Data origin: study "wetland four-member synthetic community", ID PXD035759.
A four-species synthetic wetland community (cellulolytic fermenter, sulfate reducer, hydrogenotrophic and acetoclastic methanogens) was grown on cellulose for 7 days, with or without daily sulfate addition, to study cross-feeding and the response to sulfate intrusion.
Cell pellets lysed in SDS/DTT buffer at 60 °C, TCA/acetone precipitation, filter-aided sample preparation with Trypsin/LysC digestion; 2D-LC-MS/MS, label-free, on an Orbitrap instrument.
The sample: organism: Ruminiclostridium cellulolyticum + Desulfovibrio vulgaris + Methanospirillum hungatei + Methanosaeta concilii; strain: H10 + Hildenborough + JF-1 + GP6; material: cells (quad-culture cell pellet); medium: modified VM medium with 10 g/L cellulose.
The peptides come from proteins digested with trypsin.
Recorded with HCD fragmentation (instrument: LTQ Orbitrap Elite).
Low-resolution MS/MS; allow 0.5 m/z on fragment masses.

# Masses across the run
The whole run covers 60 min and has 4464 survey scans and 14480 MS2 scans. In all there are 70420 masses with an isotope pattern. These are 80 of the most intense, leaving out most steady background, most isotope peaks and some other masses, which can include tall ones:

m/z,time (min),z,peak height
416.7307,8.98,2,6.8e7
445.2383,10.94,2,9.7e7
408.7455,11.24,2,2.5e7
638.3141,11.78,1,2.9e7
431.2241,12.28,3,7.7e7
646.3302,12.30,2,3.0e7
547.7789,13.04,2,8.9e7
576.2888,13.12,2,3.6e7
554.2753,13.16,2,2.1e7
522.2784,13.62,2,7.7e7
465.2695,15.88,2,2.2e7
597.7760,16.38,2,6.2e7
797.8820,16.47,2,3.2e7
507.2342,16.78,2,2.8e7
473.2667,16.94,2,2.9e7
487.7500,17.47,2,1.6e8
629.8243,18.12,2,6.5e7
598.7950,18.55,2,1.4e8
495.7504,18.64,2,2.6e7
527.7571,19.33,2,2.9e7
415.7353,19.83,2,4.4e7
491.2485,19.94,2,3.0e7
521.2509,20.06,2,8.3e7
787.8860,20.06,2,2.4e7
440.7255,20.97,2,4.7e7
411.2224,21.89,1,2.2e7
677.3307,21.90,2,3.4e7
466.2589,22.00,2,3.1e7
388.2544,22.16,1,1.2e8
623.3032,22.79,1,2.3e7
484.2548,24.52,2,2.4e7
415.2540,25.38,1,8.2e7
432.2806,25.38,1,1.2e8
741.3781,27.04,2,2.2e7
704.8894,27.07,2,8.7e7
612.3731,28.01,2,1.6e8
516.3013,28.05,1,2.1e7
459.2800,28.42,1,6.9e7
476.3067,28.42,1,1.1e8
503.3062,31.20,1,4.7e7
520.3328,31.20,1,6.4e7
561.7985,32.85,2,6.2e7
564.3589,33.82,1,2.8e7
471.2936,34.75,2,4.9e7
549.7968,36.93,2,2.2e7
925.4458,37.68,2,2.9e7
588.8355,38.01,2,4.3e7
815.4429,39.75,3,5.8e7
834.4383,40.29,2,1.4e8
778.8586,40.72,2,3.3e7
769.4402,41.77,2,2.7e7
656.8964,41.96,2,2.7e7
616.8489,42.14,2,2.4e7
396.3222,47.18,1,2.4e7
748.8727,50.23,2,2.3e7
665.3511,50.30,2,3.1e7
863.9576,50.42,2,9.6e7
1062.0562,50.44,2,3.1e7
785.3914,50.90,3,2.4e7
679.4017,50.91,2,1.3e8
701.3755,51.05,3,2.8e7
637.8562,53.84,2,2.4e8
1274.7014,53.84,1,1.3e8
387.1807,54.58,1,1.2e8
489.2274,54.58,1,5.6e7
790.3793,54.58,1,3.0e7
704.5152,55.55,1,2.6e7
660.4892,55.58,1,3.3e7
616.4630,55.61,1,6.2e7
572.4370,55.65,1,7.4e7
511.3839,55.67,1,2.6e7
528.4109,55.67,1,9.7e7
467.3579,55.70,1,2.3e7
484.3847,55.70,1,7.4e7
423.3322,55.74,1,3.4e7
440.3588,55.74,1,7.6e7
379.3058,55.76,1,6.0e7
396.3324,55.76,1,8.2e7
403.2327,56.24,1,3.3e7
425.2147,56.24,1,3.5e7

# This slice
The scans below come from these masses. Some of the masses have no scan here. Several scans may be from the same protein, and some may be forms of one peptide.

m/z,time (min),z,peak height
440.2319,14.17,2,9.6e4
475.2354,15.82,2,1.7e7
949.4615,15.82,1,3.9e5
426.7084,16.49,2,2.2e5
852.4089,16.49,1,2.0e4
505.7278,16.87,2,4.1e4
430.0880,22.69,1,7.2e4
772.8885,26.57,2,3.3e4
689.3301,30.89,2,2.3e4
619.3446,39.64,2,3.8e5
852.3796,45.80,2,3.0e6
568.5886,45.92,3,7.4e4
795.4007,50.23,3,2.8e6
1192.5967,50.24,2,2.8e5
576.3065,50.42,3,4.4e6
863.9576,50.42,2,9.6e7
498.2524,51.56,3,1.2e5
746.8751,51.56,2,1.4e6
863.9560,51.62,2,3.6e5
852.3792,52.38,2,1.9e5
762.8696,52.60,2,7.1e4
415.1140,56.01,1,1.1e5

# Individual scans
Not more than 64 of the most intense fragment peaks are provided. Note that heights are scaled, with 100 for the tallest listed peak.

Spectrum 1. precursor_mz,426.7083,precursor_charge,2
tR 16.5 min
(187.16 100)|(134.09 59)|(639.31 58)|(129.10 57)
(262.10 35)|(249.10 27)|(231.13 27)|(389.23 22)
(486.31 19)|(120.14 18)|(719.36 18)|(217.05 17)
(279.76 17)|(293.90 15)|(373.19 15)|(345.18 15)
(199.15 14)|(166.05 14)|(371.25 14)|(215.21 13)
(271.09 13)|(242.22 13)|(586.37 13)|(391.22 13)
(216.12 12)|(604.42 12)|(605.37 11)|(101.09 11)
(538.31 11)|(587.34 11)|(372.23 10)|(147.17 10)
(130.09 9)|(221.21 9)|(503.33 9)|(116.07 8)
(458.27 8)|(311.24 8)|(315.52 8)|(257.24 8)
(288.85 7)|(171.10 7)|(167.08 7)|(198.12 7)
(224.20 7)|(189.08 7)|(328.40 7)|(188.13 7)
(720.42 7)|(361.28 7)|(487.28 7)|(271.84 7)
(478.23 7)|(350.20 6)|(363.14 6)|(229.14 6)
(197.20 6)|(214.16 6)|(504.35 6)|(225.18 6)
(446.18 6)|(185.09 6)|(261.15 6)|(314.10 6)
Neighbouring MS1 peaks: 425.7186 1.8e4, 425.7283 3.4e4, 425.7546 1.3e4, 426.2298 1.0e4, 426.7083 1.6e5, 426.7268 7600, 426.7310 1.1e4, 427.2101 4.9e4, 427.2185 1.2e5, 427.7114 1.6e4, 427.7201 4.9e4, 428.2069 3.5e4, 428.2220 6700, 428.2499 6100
Sequence: KLFNTDD, very strong
Fragment matches:
m/z 101.09: a1
m/z 116.07: y1-H2O
m/z 120.14: immonium F
m/z 134.09: y1
m/z 214.16: a2
m/z 224.20: b2-H2O
m/z 231.13: y2-H2O
m/z 242.22: b2
m/z 249.10: y2
m/z 350.20: y3
m/z 361.28: a3
m/z 371.25: b3-H2O
m/z 389.23: b3
m/z 446.18: y4-H2O
m/z 486.31: b4-NH3
m/z 487.28: b4-NH3 M+1
m/z 503.33: b4
m/z 586.37: b5-H2O
m/z 604.42: b5
m/z 719.36: b6
m/z 720.42: b6 M+1

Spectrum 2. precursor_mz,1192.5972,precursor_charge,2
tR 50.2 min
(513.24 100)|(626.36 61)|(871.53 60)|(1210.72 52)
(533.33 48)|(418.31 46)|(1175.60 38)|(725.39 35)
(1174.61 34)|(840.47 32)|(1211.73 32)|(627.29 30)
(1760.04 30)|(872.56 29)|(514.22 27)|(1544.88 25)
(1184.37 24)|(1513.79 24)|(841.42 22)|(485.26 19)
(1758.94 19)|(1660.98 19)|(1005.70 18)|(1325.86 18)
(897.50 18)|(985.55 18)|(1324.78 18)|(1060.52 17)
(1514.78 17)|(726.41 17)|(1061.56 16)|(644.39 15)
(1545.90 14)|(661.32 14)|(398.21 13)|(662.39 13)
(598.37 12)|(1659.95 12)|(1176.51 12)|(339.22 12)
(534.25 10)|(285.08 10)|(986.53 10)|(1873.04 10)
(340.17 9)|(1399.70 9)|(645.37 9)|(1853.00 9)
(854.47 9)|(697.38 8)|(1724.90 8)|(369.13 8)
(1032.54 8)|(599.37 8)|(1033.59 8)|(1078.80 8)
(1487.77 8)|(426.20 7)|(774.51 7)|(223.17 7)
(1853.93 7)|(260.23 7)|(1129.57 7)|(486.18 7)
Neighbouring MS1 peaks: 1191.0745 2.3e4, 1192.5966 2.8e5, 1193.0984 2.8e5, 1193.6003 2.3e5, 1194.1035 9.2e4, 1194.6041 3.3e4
Sequence: DIFHIVDGYNPQNPIQDGTIK, very strong
Fragment matches:
m/z 260.23: y2
m/z 418.31: y4
m/z 485.26: a4
m/z 513.24: b4
m/z 514.22: b4 M+1
m/z 533.33: y5
m/z 534.25: y5 M+1
m/z 598.37: a5
m/z 626.36: b5
m/z 627.29: b5 M+1
m/z 644.39: y6-NH3
m/z 661.32: y6
m/z 697.38: a6
m/z 725.39: b6
m/z 726.41: b6 M+1
m/z 774.51: y7
m/z 840.47: b7
m/z 841.42: b7 M+1
m/z 854.47: y8-NH3
m/z 871.53: y8
m/z 872.56: y8 M+1
m/z 897.50: b8
m/z 985.55: y9
m/z 986.53: y9 M+1
m/z 1032.54: a9
m/z 1060.52: b9
m/z 1078.80: y19 2+
m/z 1174.61: b10
m/z 1210.72: y11
m/z 1211.73: y11 M+1
m/z 1324.78: y12
m/z 1325.86: y12 M+1
m/z 1399.70: b12
m/z 1487.77: y13
m/z 1513.79: b13
m/z 1514.78: b13 M+1
m/z 1544.88: y14
m/z 1545.90: y14 M+1
m/z 1659.95: y15
m/z 1758.94: y16

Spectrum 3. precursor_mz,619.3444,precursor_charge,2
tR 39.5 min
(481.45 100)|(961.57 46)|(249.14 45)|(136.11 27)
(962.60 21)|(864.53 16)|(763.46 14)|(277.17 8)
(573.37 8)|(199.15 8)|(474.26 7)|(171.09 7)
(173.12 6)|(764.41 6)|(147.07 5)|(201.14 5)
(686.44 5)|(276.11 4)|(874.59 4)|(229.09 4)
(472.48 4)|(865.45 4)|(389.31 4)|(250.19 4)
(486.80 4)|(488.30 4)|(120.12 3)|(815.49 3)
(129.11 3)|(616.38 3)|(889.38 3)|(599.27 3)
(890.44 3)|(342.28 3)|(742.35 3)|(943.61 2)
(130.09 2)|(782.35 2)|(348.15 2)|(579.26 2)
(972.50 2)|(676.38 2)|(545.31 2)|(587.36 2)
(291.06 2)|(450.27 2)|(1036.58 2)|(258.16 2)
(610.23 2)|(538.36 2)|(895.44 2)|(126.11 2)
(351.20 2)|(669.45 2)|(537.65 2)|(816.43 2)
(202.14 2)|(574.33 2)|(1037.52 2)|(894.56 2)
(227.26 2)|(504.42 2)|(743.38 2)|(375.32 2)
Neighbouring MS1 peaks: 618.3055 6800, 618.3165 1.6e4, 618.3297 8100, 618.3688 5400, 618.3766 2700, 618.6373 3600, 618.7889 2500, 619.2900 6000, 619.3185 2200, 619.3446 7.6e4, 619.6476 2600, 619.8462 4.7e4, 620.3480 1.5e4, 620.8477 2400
Sequence: YLPTFQVIEK, very strong
Fragment matches:
m/z 120.12: immonium F
m/z 129.11: y1-H2O
m/z 147.07: y1
m/z 249.14: a2
m/z 258.16: y2-H2O
m/z 276.11: y2
m/z 277.17: b2
m/z 389.31: y3
m/z 481.45: y8 2+
m/z 488.30: y4
m/z 599.27: y5-NH3
m/z 616.38: y5
m/z 763.46: y6
m/z 764.41: y6 M+1
m/z 864.53: y7
m/z 865.45: y7 M+1
m/z 943.61: y8-H2O
m/z 961.57: y8
m/z 962.60: b8

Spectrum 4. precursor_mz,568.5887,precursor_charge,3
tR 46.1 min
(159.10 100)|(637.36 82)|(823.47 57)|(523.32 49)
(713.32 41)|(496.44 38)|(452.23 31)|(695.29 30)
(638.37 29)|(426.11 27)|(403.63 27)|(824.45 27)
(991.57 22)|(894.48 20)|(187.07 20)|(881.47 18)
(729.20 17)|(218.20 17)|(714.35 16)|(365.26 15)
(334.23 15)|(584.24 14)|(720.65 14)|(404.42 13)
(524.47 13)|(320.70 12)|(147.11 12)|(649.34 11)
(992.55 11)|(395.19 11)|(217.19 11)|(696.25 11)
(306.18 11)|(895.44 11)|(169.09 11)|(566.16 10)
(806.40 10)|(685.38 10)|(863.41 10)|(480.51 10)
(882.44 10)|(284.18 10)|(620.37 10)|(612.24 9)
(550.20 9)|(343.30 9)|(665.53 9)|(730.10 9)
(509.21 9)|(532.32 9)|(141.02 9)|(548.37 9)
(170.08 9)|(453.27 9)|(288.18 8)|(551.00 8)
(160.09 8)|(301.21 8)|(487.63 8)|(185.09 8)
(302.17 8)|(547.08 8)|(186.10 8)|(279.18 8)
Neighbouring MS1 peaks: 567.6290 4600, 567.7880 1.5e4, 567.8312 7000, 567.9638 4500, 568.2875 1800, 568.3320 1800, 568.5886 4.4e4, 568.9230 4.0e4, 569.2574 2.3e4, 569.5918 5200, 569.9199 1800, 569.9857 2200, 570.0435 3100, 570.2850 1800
Sequence: YDM[+15.9949]WTPAWNASFAK, very strong
Fragment matches:
m/z 147.11: y1
m/z 159.10: immonium W
m/z 218.20: y2
m/z 279.18: b2
m/z 365.26: y3
m/z 426.11: b3
m/z 452.23: y4
m/z 453.27: y4 M+1
m/z 496.44: y9 2+
m/z 523.32: y5
m/z 524.47: y5 M+1
m/z 547.08: y10 2+
m/z 584.24: a4
m/z 612.24: b4
m/z 620.37: y6-NH3
m/z 637.36: y6
m/z 638.37: y6 M+1
m/z 695.29: b5-H2O
m/z 696.25: b5-H2O M+1
m/z 713.32: b5
m/z 714.35: b5 M+1
m/z 806.40: y7-NH3
m/z 823.47: y7
m/z 824.45: y7 M+1
m/z 863.41: b7-H2O
m/z 881.47: b7
m/z 882.44: b7 M+1
m/z 894.48: y8
m/z 895.44: y8 M+1
m/z 991.57: y9
m/z 992.55: y9 M+1

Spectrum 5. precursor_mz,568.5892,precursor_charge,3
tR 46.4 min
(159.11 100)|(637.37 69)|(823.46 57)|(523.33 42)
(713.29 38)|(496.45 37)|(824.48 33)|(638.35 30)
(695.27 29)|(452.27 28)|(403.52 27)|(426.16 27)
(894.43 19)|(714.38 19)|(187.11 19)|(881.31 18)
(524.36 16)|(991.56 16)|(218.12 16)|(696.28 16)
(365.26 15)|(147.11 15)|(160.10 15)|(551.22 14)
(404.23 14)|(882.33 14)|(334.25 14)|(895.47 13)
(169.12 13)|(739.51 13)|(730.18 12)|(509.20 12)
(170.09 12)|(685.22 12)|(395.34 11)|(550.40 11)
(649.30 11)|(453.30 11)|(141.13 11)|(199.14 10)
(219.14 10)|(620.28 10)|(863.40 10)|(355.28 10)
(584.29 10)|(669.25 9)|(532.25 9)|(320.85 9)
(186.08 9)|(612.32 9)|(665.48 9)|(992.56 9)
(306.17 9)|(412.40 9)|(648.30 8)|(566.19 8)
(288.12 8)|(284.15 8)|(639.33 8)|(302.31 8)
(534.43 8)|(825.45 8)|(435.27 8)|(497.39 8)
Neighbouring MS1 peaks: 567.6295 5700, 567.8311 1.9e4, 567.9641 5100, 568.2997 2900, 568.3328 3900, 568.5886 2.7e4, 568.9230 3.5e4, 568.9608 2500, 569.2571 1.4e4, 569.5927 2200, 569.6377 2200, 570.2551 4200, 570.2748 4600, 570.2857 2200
The same precursor as scan 4 and at about the same time. Shared peaks include that scan's y3, y4, y5, y6, y7, y8, y9 and y9 2+.
Sequence: YDM[+15.9949]WTPAWNASFAK, very strong
Fragment matches:
m/z 147.11: y1
m/z 159.11: immonium W
m/z 218.12: y2
m/z 365.26: y3
m/z 412.40: y7 2+
m/z 426.16: b3
m/z 435.27: y4-NH3
m/z 452.27: y4
m/z 453.30: y4 M+1
m/z 496.45: y9 2+
m/z 523.33: y5
m/z 524.36: y5 M+1
m/z 534.43: b8 2+
m/z 584.29: a4
m/z 612.32: b4
m/z 637.37: y6
m/z 638.35: y6 M+1
m/z 695.27: b5-H2O
m/z 696.28: b5-H2O M+1
m/z 713.29: b5
m/z 714.38: b5 M+1
m/z 823.46: y7
m/z 824.48: y7 M+1
m/z 863.40: b7-H2O
m/z 881.31: b7
m/z 894.43: y8
m/z 895.47: y8 M+1
m/z 991.56: y9
m/z 992.56: y9 M+1

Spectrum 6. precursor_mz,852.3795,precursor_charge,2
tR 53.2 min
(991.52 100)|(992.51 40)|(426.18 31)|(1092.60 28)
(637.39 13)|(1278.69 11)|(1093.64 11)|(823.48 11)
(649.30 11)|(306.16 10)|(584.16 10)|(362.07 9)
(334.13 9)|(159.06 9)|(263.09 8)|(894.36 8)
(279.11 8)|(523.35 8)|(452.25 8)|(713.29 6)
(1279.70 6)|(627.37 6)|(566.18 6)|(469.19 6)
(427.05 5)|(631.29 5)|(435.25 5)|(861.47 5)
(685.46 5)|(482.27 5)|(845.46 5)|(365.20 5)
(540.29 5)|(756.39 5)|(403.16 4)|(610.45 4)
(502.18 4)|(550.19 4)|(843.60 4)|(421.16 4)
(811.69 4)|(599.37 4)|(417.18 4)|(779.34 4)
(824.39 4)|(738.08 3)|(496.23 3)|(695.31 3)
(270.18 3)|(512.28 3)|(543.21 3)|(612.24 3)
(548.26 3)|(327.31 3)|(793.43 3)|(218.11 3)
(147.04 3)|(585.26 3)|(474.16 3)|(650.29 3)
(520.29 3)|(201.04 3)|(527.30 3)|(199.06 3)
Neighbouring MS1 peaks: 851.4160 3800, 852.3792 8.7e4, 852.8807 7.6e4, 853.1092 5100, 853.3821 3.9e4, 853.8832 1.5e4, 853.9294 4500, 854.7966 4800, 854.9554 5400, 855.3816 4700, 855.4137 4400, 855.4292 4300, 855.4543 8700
Same neutral mass as scan 4, at another charge, but 7 min later. Shared peaks include scan 4's y2, y3, y4, y5, y6, y7, y8 and y9.
Sequence: YDM[+15.9949]WTPAWNASFAK, very strong
Fragment matches:
m/z 147.04: y1
m/z 159.06: immonium W
m/z 218.11: y2
m/z 279.11: b2
m/z 365.20: y3
m/z 426.18: b3
m/z 427.05: b3 M+1
m/z 435.25: y4-NH3
m/z 452.25: y4
m/z 523.35: y5
m/z 584.16: a4
m/z 612.24: b4
m/z 637.39: y6
m/z 695.31: b5-H2O
m/z 713.29: b5
m/z 823.48: y7
m/z 824.39: y7 M+1
m/z 843.60: parent-H2O 2+
m/z 894.36: y8
m/z 991.52: y9
m/z 992.51: y9 M+1
m/z 1092.60: y10
m/z 1093.64: y10 M+1
m/z 1278.69: y11
m/z 1279.70: y11 M+1

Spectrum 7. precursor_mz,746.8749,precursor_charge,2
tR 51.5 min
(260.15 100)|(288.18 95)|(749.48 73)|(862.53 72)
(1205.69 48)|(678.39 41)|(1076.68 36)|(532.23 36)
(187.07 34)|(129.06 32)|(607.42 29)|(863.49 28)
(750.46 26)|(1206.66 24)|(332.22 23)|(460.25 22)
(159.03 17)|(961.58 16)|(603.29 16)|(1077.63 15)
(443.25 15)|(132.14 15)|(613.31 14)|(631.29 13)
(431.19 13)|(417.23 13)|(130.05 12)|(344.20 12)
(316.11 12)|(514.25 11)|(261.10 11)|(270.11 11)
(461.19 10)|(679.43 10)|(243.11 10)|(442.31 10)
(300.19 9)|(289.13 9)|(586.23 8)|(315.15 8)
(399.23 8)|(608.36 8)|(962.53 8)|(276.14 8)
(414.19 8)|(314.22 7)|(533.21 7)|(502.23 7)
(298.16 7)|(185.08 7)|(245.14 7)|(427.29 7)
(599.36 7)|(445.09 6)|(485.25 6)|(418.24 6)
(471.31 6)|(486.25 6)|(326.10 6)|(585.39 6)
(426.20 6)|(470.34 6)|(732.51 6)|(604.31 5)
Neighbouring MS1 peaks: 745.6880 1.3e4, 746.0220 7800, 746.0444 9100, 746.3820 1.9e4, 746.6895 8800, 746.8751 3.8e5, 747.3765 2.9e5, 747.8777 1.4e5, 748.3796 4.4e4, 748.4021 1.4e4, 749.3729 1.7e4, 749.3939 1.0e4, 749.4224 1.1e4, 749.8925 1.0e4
Sequence: TWEDVIAAFQNAK, very strong
Fragment matches:
m/z 129.06: y1-H2O
m/z 159.03: immonium W
m/z 260.15: a2
m/z 270.11: b2-H2O
m/z 288.18: b2
m/z 314.22: y3-H2O
m/z 315.15: y3-NH3
m/z 332.22: y3
m/z 399.23: b3-H2O
m/z 417.23: b3
m/z 442.31: y4-H2O
m/z 443.25: y4-NH3
m/z 460.25: y4
m/z 514.25: b4-H2O
m/z 532.23: b4
m/z 533.21: b4 M+1
m/z 603.29: a5
m/z 607.42: y5
m/z 608.36: y5 M+1
m/z 613.31: b5-H2O
m/z 631.29: b5
m/z 678.39: y6
m/z 679.43: y6 M+1
m/z 732.51: y7-NH3
m/z 749.48: y7
m/z 750.46: y7 M+1
m/z 862.53: y8
m/z 863.49: y8 M+1
m/z 961.58: y9
m/z 962.53: y9 M+1
m/z 1076.68: y10
m/z 1077.63: y10 M+1
m/z 1205.69: y11
m/z 1206.66: y11 M+1

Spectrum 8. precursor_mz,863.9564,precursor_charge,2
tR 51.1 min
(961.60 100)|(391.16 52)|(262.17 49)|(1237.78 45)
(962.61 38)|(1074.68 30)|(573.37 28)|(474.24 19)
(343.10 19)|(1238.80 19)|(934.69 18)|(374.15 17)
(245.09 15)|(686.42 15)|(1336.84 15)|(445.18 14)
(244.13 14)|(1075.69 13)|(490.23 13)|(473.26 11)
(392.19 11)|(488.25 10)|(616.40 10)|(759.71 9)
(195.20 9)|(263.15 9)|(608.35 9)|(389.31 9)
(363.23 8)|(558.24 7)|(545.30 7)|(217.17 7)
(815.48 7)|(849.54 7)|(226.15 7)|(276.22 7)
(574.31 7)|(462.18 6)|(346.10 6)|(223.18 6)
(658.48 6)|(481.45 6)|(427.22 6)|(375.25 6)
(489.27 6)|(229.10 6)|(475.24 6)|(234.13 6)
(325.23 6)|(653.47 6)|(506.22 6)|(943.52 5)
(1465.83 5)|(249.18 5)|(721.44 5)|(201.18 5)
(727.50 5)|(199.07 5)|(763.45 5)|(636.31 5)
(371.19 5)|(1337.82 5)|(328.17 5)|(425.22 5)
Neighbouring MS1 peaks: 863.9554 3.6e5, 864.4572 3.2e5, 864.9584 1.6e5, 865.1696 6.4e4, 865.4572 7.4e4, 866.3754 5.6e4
Against scan 3, this peptide measures about 489.22 Da heavier. Recurring here: that scan's y2, y3, y4, y5, y6, y8 and y8 2+.
Sequence: FNEVYLPTFQVIEK, very strong
Fragment matches:
m/z 234.13: a2
m/z 244.13: b2-H2O
m/z 245.09: b2-NH3
m/z 262.17: b2
m/z 276.22: y2
m/z 363.23: a3
m/z 371.19: y3-H2O
m/z 374.15: b3-NH3
m/z 389.31: y3
m/z 391.16: b3
m/z 392.19: b3 M+1
m/z 462.18: a4
m/z 473.26: b4-NH3
m/z 481.45: y8 2+
m/z 488.25: y4
m/z 490.23: b4
m/z 616.40: y5
m/z 636.31: b5-NH3
m/z 653.47: b5
m/z 763.45: y6
m/z 943.52: y8-H2O
m/z 961.60: y8
m/z 962.61: y8 M+1
m/z 1074.68: y9
m/z 1075.69: y9 M+1
m/z 1237.78: y10
m/z 1238.80: y10 M+1
m/z 1336.84: y11
m/z 1337.82: y11 M+1
m/z 1465.83: y12

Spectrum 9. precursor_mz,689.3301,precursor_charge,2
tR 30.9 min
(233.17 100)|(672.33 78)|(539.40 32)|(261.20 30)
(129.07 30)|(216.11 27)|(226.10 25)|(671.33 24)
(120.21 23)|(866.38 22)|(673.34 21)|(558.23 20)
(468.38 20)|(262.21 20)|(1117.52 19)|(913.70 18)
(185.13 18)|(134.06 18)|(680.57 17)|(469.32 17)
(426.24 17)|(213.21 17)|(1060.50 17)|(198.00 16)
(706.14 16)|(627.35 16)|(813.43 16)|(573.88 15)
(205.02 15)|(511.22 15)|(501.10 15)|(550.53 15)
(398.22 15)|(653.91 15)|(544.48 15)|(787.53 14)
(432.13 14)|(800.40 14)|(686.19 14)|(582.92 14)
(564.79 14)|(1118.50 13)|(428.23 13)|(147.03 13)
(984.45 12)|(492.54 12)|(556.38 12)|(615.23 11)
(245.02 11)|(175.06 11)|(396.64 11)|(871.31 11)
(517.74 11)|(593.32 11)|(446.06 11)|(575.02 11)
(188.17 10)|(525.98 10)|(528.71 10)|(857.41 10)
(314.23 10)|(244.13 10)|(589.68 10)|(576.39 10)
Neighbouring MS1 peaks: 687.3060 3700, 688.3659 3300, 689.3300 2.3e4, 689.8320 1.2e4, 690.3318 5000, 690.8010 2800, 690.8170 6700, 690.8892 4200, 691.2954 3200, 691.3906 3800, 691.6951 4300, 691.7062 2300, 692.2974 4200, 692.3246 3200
Sequence: LFNTDDPKELAD, very strong
Fragment matches:
m/z 120.21: immonium F
m/z 134.06: y1
m/z 205.02: y2
m/z 233.17: a2
m/z 261.20: b2
m/z 672.33: y6
m/z 673.34: y6 M+1
m/z 680.57: parent-H2O 2+
m/z 787.53: y7
m/z 1060.50: b9
m/z 1117.52: y10
m/z 1118.50: y10 M+1

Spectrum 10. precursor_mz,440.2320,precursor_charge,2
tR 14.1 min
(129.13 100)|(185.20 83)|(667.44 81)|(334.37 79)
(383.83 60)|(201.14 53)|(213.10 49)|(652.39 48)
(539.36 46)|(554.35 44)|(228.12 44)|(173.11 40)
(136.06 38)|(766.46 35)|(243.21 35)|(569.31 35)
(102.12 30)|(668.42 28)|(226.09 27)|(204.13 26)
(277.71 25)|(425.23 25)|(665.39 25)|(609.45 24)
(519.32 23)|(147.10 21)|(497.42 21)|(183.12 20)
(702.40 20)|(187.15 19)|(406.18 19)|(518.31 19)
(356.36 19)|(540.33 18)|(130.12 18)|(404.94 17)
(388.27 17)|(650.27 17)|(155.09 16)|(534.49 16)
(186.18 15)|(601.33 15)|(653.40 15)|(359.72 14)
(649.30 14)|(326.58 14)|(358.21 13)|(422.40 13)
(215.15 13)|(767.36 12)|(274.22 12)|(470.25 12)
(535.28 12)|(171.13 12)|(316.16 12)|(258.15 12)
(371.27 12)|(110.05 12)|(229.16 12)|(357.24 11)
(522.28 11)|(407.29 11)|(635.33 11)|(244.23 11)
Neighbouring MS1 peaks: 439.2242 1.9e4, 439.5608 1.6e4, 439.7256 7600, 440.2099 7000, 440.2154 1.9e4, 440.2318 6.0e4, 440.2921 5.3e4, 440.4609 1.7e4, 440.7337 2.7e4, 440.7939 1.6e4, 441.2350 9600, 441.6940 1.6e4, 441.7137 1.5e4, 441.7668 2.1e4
Sequence: AGVINKYD, weak or INLNDYK, weak
Fragment matches for the leading candidate:
m/z 129.13: b2
m/z 136.06: immonium Y
m/z 228.12: b3
m/z 404.94: y7 2+
m/z 425.23: y3
m/z 522.28: y4-NH3
m/z 539.36: y4
m/z 540.33: y4 M+1
m/z 635.33: y5-NH3
m/z 652.39: y5
m/z 653.40: y5 M+1

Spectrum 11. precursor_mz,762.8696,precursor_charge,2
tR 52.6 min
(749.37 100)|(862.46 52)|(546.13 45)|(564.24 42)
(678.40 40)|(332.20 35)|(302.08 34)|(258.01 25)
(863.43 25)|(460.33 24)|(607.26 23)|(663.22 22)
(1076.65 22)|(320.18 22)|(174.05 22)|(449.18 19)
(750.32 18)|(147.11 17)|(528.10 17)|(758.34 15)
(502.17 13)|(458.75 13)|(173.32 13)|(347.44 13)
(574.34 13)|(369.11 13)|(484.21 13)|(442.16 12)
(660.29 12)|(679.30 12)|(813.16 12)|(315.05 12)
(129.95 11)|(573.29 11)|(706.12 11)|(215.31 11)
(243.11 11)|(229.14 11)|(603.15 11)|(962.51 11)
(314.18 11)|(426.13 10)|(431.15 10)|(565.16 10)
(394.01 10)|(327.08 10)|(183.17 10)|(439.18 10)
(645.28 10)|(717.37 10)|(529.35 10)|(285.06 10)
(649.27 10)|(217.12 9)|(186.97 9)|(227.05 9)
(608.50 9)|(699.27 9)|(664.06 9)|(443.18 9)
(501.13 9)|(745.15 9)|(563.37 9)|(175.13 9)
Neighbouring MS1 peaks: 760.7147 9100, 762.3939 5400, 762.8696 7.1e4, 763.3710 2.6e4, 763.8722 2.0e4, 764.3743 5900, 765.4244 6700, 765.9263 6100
Against scan 7, the neutral mass is about 31.99 Da heavier. Recurring here: scan 7's y3, y4, y5, y6, y7, y8 and y10. Shifted by that mass: that scan's b2 to 320.18, b3 to 449.18, b4 to 564.24, b5 to 663.22.
Sequence: TW[+31.9898]EDVIAAFQNAK, strong
Fragment matches:
m/z 147.11: y1
m/z 302.08: b2-H2O
m/z 314.18: y3-H2O
m/z 320.18: b2
m/z 332.20: y3
m/z 431.15: b3-H2O
m/z 449.18: b3
m/z 460.33: y4
m/z 546.13: b4-H2O
m/z 564.24: b4
m/z 565.16: b4 M+1
m/z 607.26: y5
m/z 645.28: b5-H2O
m/z 663.22: b5
m/z 664.06: b5 M+1
m/z 678.40: y6
m/z 679.30: y6 M+1
m/z 749.37: y7
m/z 750.32: y7 M+1
m/z 758.34: b6-H2O
m/z 862.46: y8
m/z 863.43: y8 M+1
m/z 1076.65: y10

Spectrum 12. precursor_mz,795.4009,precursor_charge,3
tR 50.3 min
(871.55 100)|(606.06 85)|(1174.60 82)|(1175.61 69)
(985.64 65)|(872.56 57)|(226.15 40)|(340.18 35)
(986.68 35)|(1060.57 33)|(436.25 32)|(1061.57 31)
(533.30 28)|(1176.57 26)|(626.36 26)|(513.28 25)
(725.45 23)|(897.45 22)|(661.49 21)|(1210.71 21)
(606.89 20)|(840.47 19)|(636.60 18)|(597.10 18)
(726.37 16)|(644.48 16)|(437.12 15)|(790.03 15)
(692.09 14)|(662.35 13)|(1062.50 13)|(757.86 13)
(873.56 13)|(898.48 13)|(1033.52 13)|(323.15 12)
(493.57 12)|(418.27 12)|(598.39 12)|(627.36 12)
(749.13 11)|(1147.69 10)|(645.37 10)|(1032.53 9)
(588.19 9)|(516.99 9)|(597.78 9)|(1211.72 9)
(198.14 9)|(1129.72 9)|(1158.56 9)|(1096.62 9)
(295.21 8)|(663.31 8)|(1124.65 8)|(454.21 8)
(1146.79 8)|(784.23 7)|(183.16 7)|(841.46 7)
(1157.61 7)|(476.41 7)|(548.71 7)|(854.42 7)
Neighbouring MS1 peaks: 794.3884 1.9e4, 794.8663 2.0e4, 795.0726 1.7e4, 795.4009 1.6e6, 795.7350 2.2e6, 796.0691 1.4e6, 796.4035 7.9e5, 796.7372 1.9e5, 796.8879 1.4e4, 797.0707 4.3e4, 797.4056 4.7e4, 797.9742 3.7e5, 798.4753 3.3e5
The same neutral mass as scan 2, at another charge and at about the same time. Recurring here: that scan's b9, b10, y4, y5, y6, y8, y9 and y11.
Sequence: DIFHIVDGYNPQNPIQDGTIK, very strong
Fragment matches:
m/z 418.27: y4
m/z 436.25: y8 2+
m/z 493.57: y9 2+
m/z 513.28: b4
m/z 533.30: y5
m/z 588.19: b10 2+
m/z 598.39: a5
m/z 606.06: y11 2+
m/z 626.36: b5
m/z 627.36: b5 M+1
m/z 636.60: b11 2+
m/z 661.49: y6
m/z 725.45: b6
m/z 757.86: b13 2+
m/z 840.47: b7
m/z 841.46: b7 M+1
m/z 871.55: y8
m/z 872.56: y8 M+1
m/z 897.45: b8
m/z 898.48: b8 M+1
m/z 985.64: y9
m/z 986.68: y9 M+1
m/z 1032.53: a9
m/z 1060.57: b9
m/z 1096.62: y10-NH3
m/z 1157.61: b10-NH3
m/z 1174.60: b10
m/z 1175.61: b10 M+1
m/z 1210.71: y11
m/z 1211.72: y11 M+1

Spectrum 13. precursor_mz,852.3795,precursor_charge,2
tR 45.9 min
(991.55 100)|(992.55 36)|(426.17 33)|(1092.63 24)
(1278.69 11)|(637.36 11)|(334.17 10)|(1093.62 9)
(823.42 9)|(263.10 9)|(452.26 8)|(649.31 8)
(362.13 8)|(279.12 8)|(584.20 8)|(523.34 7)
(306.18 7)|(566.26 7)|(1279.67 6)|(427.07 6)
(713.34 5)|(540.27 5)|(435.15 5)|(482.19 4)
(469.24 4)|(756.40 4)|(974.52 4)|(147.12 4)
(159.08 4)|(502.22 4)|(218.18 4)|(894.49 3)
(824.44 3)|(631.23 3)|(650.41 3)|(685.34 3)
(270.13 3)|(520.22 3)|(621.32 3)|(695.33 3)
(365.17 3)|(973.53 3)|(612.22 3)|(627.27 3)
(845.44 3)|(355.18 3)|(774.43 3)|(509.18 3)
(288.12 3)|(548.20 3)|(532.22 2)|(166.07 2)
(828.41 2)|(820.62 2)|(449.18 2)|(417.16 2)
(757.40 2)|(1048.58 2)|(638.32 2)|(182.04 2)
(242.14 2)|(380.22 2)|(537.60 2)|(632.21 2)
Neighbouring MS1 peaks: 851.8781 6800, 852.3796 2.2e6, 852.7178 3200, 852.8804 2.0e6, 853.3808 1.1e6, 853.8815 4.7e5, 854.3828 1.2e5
The same precursor as scan 6, but 7 min earlier. Recurring here: that scan's y4, y5, y6, y7, y8, y9, y10 and y11.
Sequence: YDM[+15.9949]WTPAWNASFAK, very strong
Fragment matches:
m/z 147.12: y1
m/z 159.08: immonium W
m/z 218.18: y2
m/z 279.12: b2
m/z 365.17: y3
m/z 426.17: b3
m/z 427.07: b3 M+1
m/z 452.26: y4
m/z 523.34: y5
m/z 584.20: a4
m/z 612.22: b4
m/z 637.36: y6
m/z 638.32: y6 M+1
m/z 685.34: a5
m/z 695.33: b5-H2O
m/z 713.34: b5
m/z 823.42: y7
m/z 824.44: y7 M+1
m/z 894.49: y8
m/z 973.53: y9-H2O
m/z 974.52: y9-NH3
m/z 991.55: y9
m/z 992.55: y9 M+1
m/z 1092.63: y10
m/z 1093.62: y10 M+1
m/z 1278.69: y11
m/z 1279.67: y11 M+1

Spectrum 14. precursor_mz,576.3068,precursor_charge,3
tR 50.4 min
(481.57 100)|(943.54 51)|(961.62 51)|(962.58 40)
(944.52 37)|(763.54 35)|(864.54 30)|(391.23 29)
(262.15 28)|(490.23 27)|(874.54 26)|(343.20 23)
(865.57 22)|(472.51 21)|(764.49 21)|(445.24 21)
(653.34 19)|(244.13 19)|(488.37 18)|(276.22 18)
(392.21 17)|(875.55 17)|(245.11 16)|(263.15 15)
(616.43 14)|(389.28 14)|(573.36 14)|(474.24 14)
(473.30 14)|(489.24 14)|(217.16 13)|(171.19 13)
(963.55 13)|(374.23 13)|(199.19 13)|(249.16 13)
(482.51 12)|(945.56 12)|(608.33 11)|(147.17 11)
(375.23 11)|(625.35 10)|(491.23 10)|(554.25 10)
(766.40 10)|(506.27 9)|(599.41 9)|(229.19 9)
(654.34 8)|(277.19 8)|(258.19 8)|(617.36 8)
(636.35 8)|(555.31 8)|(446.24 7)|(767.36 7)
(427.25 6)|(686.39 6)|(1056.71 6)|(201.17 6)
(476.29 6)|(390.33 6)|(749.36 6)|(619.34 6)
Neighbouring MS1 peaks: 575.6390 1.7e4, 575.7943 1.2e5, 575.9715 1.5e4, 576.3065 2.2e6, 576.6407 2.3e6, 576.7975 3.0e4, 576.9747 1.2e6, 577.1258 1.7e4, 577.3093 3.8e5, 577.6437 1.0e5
Same neutral mass as scan 8, in a different charge state. Recurring here: that scan's b5, y2, y3, y4, y5, y6, y8 and y8 2+.
Sequence: FNEVYLPTFQVIEK, very strong
Fragment matches:
m/z 147.17: y1
m/z 244.13: b2-H2O
m/z 258.19: y2-H2O
m/z 262.15: b2
m/z 276.22: y2
m/z 374.23: b3-NH3
m/z 389.28: y3
m/z 391.23: b3
m/z 472.51: y8-H2O 2+
m/z 481.57: y8 2+
m/z 488.37: y4
m/z 490.23: b4
m/z 491.23: b4 M+1
m/z 599.41: y5-NH3
m/z 616.43: y5
m/z 619.34: y10 2+
m/z 625.35: a5
m/z 636.35: b5-NH3
m/z 653.34: b5
m/z 654.34: b5 M+1
m/z 749.36: b6-NH3
m/z 763.54: y6
m/z 764.49: y6 M+1
m/z 766.40: b6
m/z 864.54: y7
m/z 961.62: y8
m/z 1056.71: y9-H2O

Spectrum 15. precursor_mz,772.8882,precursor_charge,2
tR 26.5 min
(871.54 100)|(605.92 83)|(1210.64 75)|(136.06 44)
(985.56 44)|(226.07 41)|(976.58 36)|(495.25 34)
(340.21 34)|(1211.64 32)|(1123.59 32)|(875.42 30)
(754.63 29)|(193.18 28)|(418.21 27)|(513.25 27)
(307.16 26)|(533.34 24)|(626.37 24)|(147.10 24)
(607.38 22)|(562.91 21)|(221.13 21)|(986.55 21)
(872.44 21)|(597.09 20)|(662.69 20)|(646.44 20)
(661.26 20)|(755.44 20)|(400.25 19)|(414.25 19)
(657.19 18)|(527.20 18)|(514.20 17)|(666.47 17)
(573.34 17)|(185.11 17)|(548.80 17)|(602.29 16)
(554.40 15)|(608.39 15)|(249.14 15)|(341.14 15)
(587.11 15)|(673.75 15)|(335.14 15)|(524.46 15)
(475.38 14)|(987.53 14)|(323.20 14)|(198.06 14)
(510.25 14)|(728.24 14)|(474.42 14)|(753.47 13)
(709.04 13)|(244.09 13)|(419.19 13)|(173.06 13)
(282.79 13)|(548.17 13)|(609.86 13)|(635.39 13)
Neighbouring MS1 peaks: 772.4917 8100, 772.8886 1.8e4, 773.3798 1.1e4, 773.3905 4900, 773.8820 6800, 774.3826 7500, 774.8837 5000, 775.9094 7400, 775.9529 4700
Compared with scan 2, the neutral mass is about 839.42 Da lighter. The peaks in common include that scan's y4, y5, y6, y8, y9 and y11. Moved by the same mass: that scan's b9 to 221.13 (b2 here), b10 to 335.14 (b3 here).
Sequence: GYNPQNPIQDGTIK, very strong
Fragment matches:
m/z 136.06: immonium Y
m/z 147.10: y1
m/z 193.18: a2
m/z 221.13: b2
m/z 307.16: a3
m/z 335.14: b3
m/z 400.25: y4-H2O
m/z 414.25: b4-H2O
m/z 418.21: y4
m/z 533.34: y5
m/z 605.92: y11 2+
m/z 657.19: b6-NH3
m/z 661.26: y6
m/z 871.54: y8
m/z 872.44: y8 M+1
m/z 985.56: y9
m/z 986.55: y9 M+1
m/z 1210.64: y11
m/z 1211.64: y11 M+1

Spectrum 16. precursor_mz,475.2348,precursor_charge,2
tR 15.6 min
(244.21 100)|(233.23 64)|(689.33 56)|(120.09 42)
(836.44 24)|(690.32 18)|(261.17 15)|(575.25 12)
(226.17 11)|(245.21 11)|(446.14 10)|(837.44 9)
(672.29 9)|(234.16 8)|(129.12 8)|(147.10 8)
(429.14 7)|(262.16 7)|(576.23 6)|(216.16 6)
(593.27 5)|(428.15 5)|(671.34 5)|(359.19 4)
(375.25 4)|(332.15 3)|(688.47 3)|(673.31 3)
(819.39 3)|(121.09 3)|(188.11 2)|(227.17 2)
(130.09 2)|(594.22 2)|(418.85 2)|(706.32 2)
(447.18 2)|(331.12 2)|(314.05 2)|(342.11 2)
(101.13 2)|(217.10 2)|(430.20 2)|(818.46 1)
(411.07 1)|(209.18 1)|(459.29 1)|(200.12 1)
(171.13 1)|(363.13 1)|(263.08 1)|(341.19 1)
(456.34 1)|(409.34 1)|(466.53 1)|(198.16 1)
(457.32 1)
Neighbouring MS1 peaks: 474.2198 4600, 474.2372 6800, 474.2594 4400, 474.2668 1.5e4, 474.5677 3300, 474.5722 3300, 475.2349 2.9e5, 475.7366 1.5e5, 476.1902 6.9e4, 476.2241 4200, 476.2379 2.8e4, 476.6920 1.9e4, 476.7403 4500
Relative to scan 9, this peptide measures about 428.19 Da lighter. Recurring here: that scan's b2. Moved by the same mass: that scan's y6 to 244.21 (y2 here), y7 to 359.19 (y3 here), y10 to 689.33 (y6 here).
Sequence: LFNTDDPK, very strong
Fragment matches:
m/z 120.09: immonium F
m/z 129.12: y1-H2O
m/z 147.10: y1
m/z 226.17: y2-H2O
m/z 233.23: a2
m/z 244.21: y2
m/z 261.17: b2
m/z 359.19: y3
m/z 375.25: b3
m/z 575.25: y5
m/z 576.23: y5 M+1
m/z 671.34: y6-H2O
m/z 672.29: y6-NH3
m/z 673.31: y6-NH3 M+1
m/z 689.33: y6
m/z 690.32: y6 M+1
m/z 819.39: y7-NH3
m/z 836.44: y7
m/z 837.44: y7 M+1

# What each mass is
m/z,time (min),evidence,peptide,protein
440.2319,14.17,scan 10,AGVINKYD (uncertain),"Extracellular solute-binding protein family 1 (B8I424), if the peptide is right"
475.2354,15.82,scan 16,LFNTDDPK,Extracellular solute-binding protein family 1 (B8I424)
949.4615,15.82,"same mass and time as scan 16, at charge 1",LFNTDDPK,Extracellular solute-binding protein family 1 (B8I424)
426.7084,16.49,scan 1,KLFNTDD,Extracellular solute-binding protein family 1 (B8I424)
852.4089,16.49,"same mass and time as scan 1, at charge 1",KLFNTDD,Extracellular solute-binding protein family 1 (B8I424)
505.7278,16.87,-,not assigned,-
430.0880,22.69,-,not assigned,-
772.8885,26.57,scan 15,GYNPQNPIQDGTIK,Extracellular solute-binding protein family 1 (B8I424)
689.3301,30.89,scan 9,LFNTDDPKELAD,Extracellular solute-binding protein family 1 (B8I424)
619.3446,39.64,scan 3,YLPTFQVIEK,Extracellular solute-binding protein family 1 (B8I424)
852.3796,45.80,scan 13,YDM[+15.9949]WTPAWNASFAK,Extracellular solute-binding protein family 1 (B8I424)
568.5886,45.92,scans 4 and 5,YDM[+15.9949]WTPAWNASFAK,Extracellular solute-binding protein family 1 (B8I424)
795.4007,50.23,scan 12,DIFHIVDGYNPQNPIQDGTIK,Extracellular solute-binding protein family 1 (B8I424)
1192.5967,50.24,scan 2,DIFHIVDGYNPQNPIQDGTIK,Extracellular solute-binding protein family 1 (B8I424)
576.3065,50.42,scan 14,FNEVYLPTFQVIEK,Extracellular solute-binding protein family 1 (B8I424)
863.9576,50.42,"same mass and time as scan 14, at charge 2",FNEVYLPTFQVIEK,Extracellular solute-binding protein family 1 (B8I424)
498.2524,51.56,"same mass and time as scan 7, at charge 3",TWEDVIAAFQNAK,Extracellular solute-binding protein family 1 (B8I424)
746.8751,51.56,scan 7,TWEDVIAAFQNAK,Extracellular solute-binding protein family 1 (B8I424)
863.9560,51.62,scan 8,FNEVYLPTFQVIEK,Extracellular solute-binding protein family 1 (B8I424)
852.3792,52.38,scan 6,YDM[+15.9949]WTPAWNASFAK,Extracellular solute-binding protein family 1 (B8I424)
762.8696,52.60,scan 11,TW[+31.9898]EDVIAAFQNAK,Extracellular solute-binding protein family 1 (B8I424)
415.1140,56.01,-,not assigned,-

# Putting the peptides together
- Scans 1, 2, 3, 4, 5, 6, 7, 8, 9, 11, 12, 13, 14, 15 and 16: 9 peptides of Extracellular solute-binding protein family 1 (Ccel_2112, B8I424). These scans cover residues 185-197, 201-213, 227-261 and 271-284 of its 449 residues. Scan 10 may belong here too.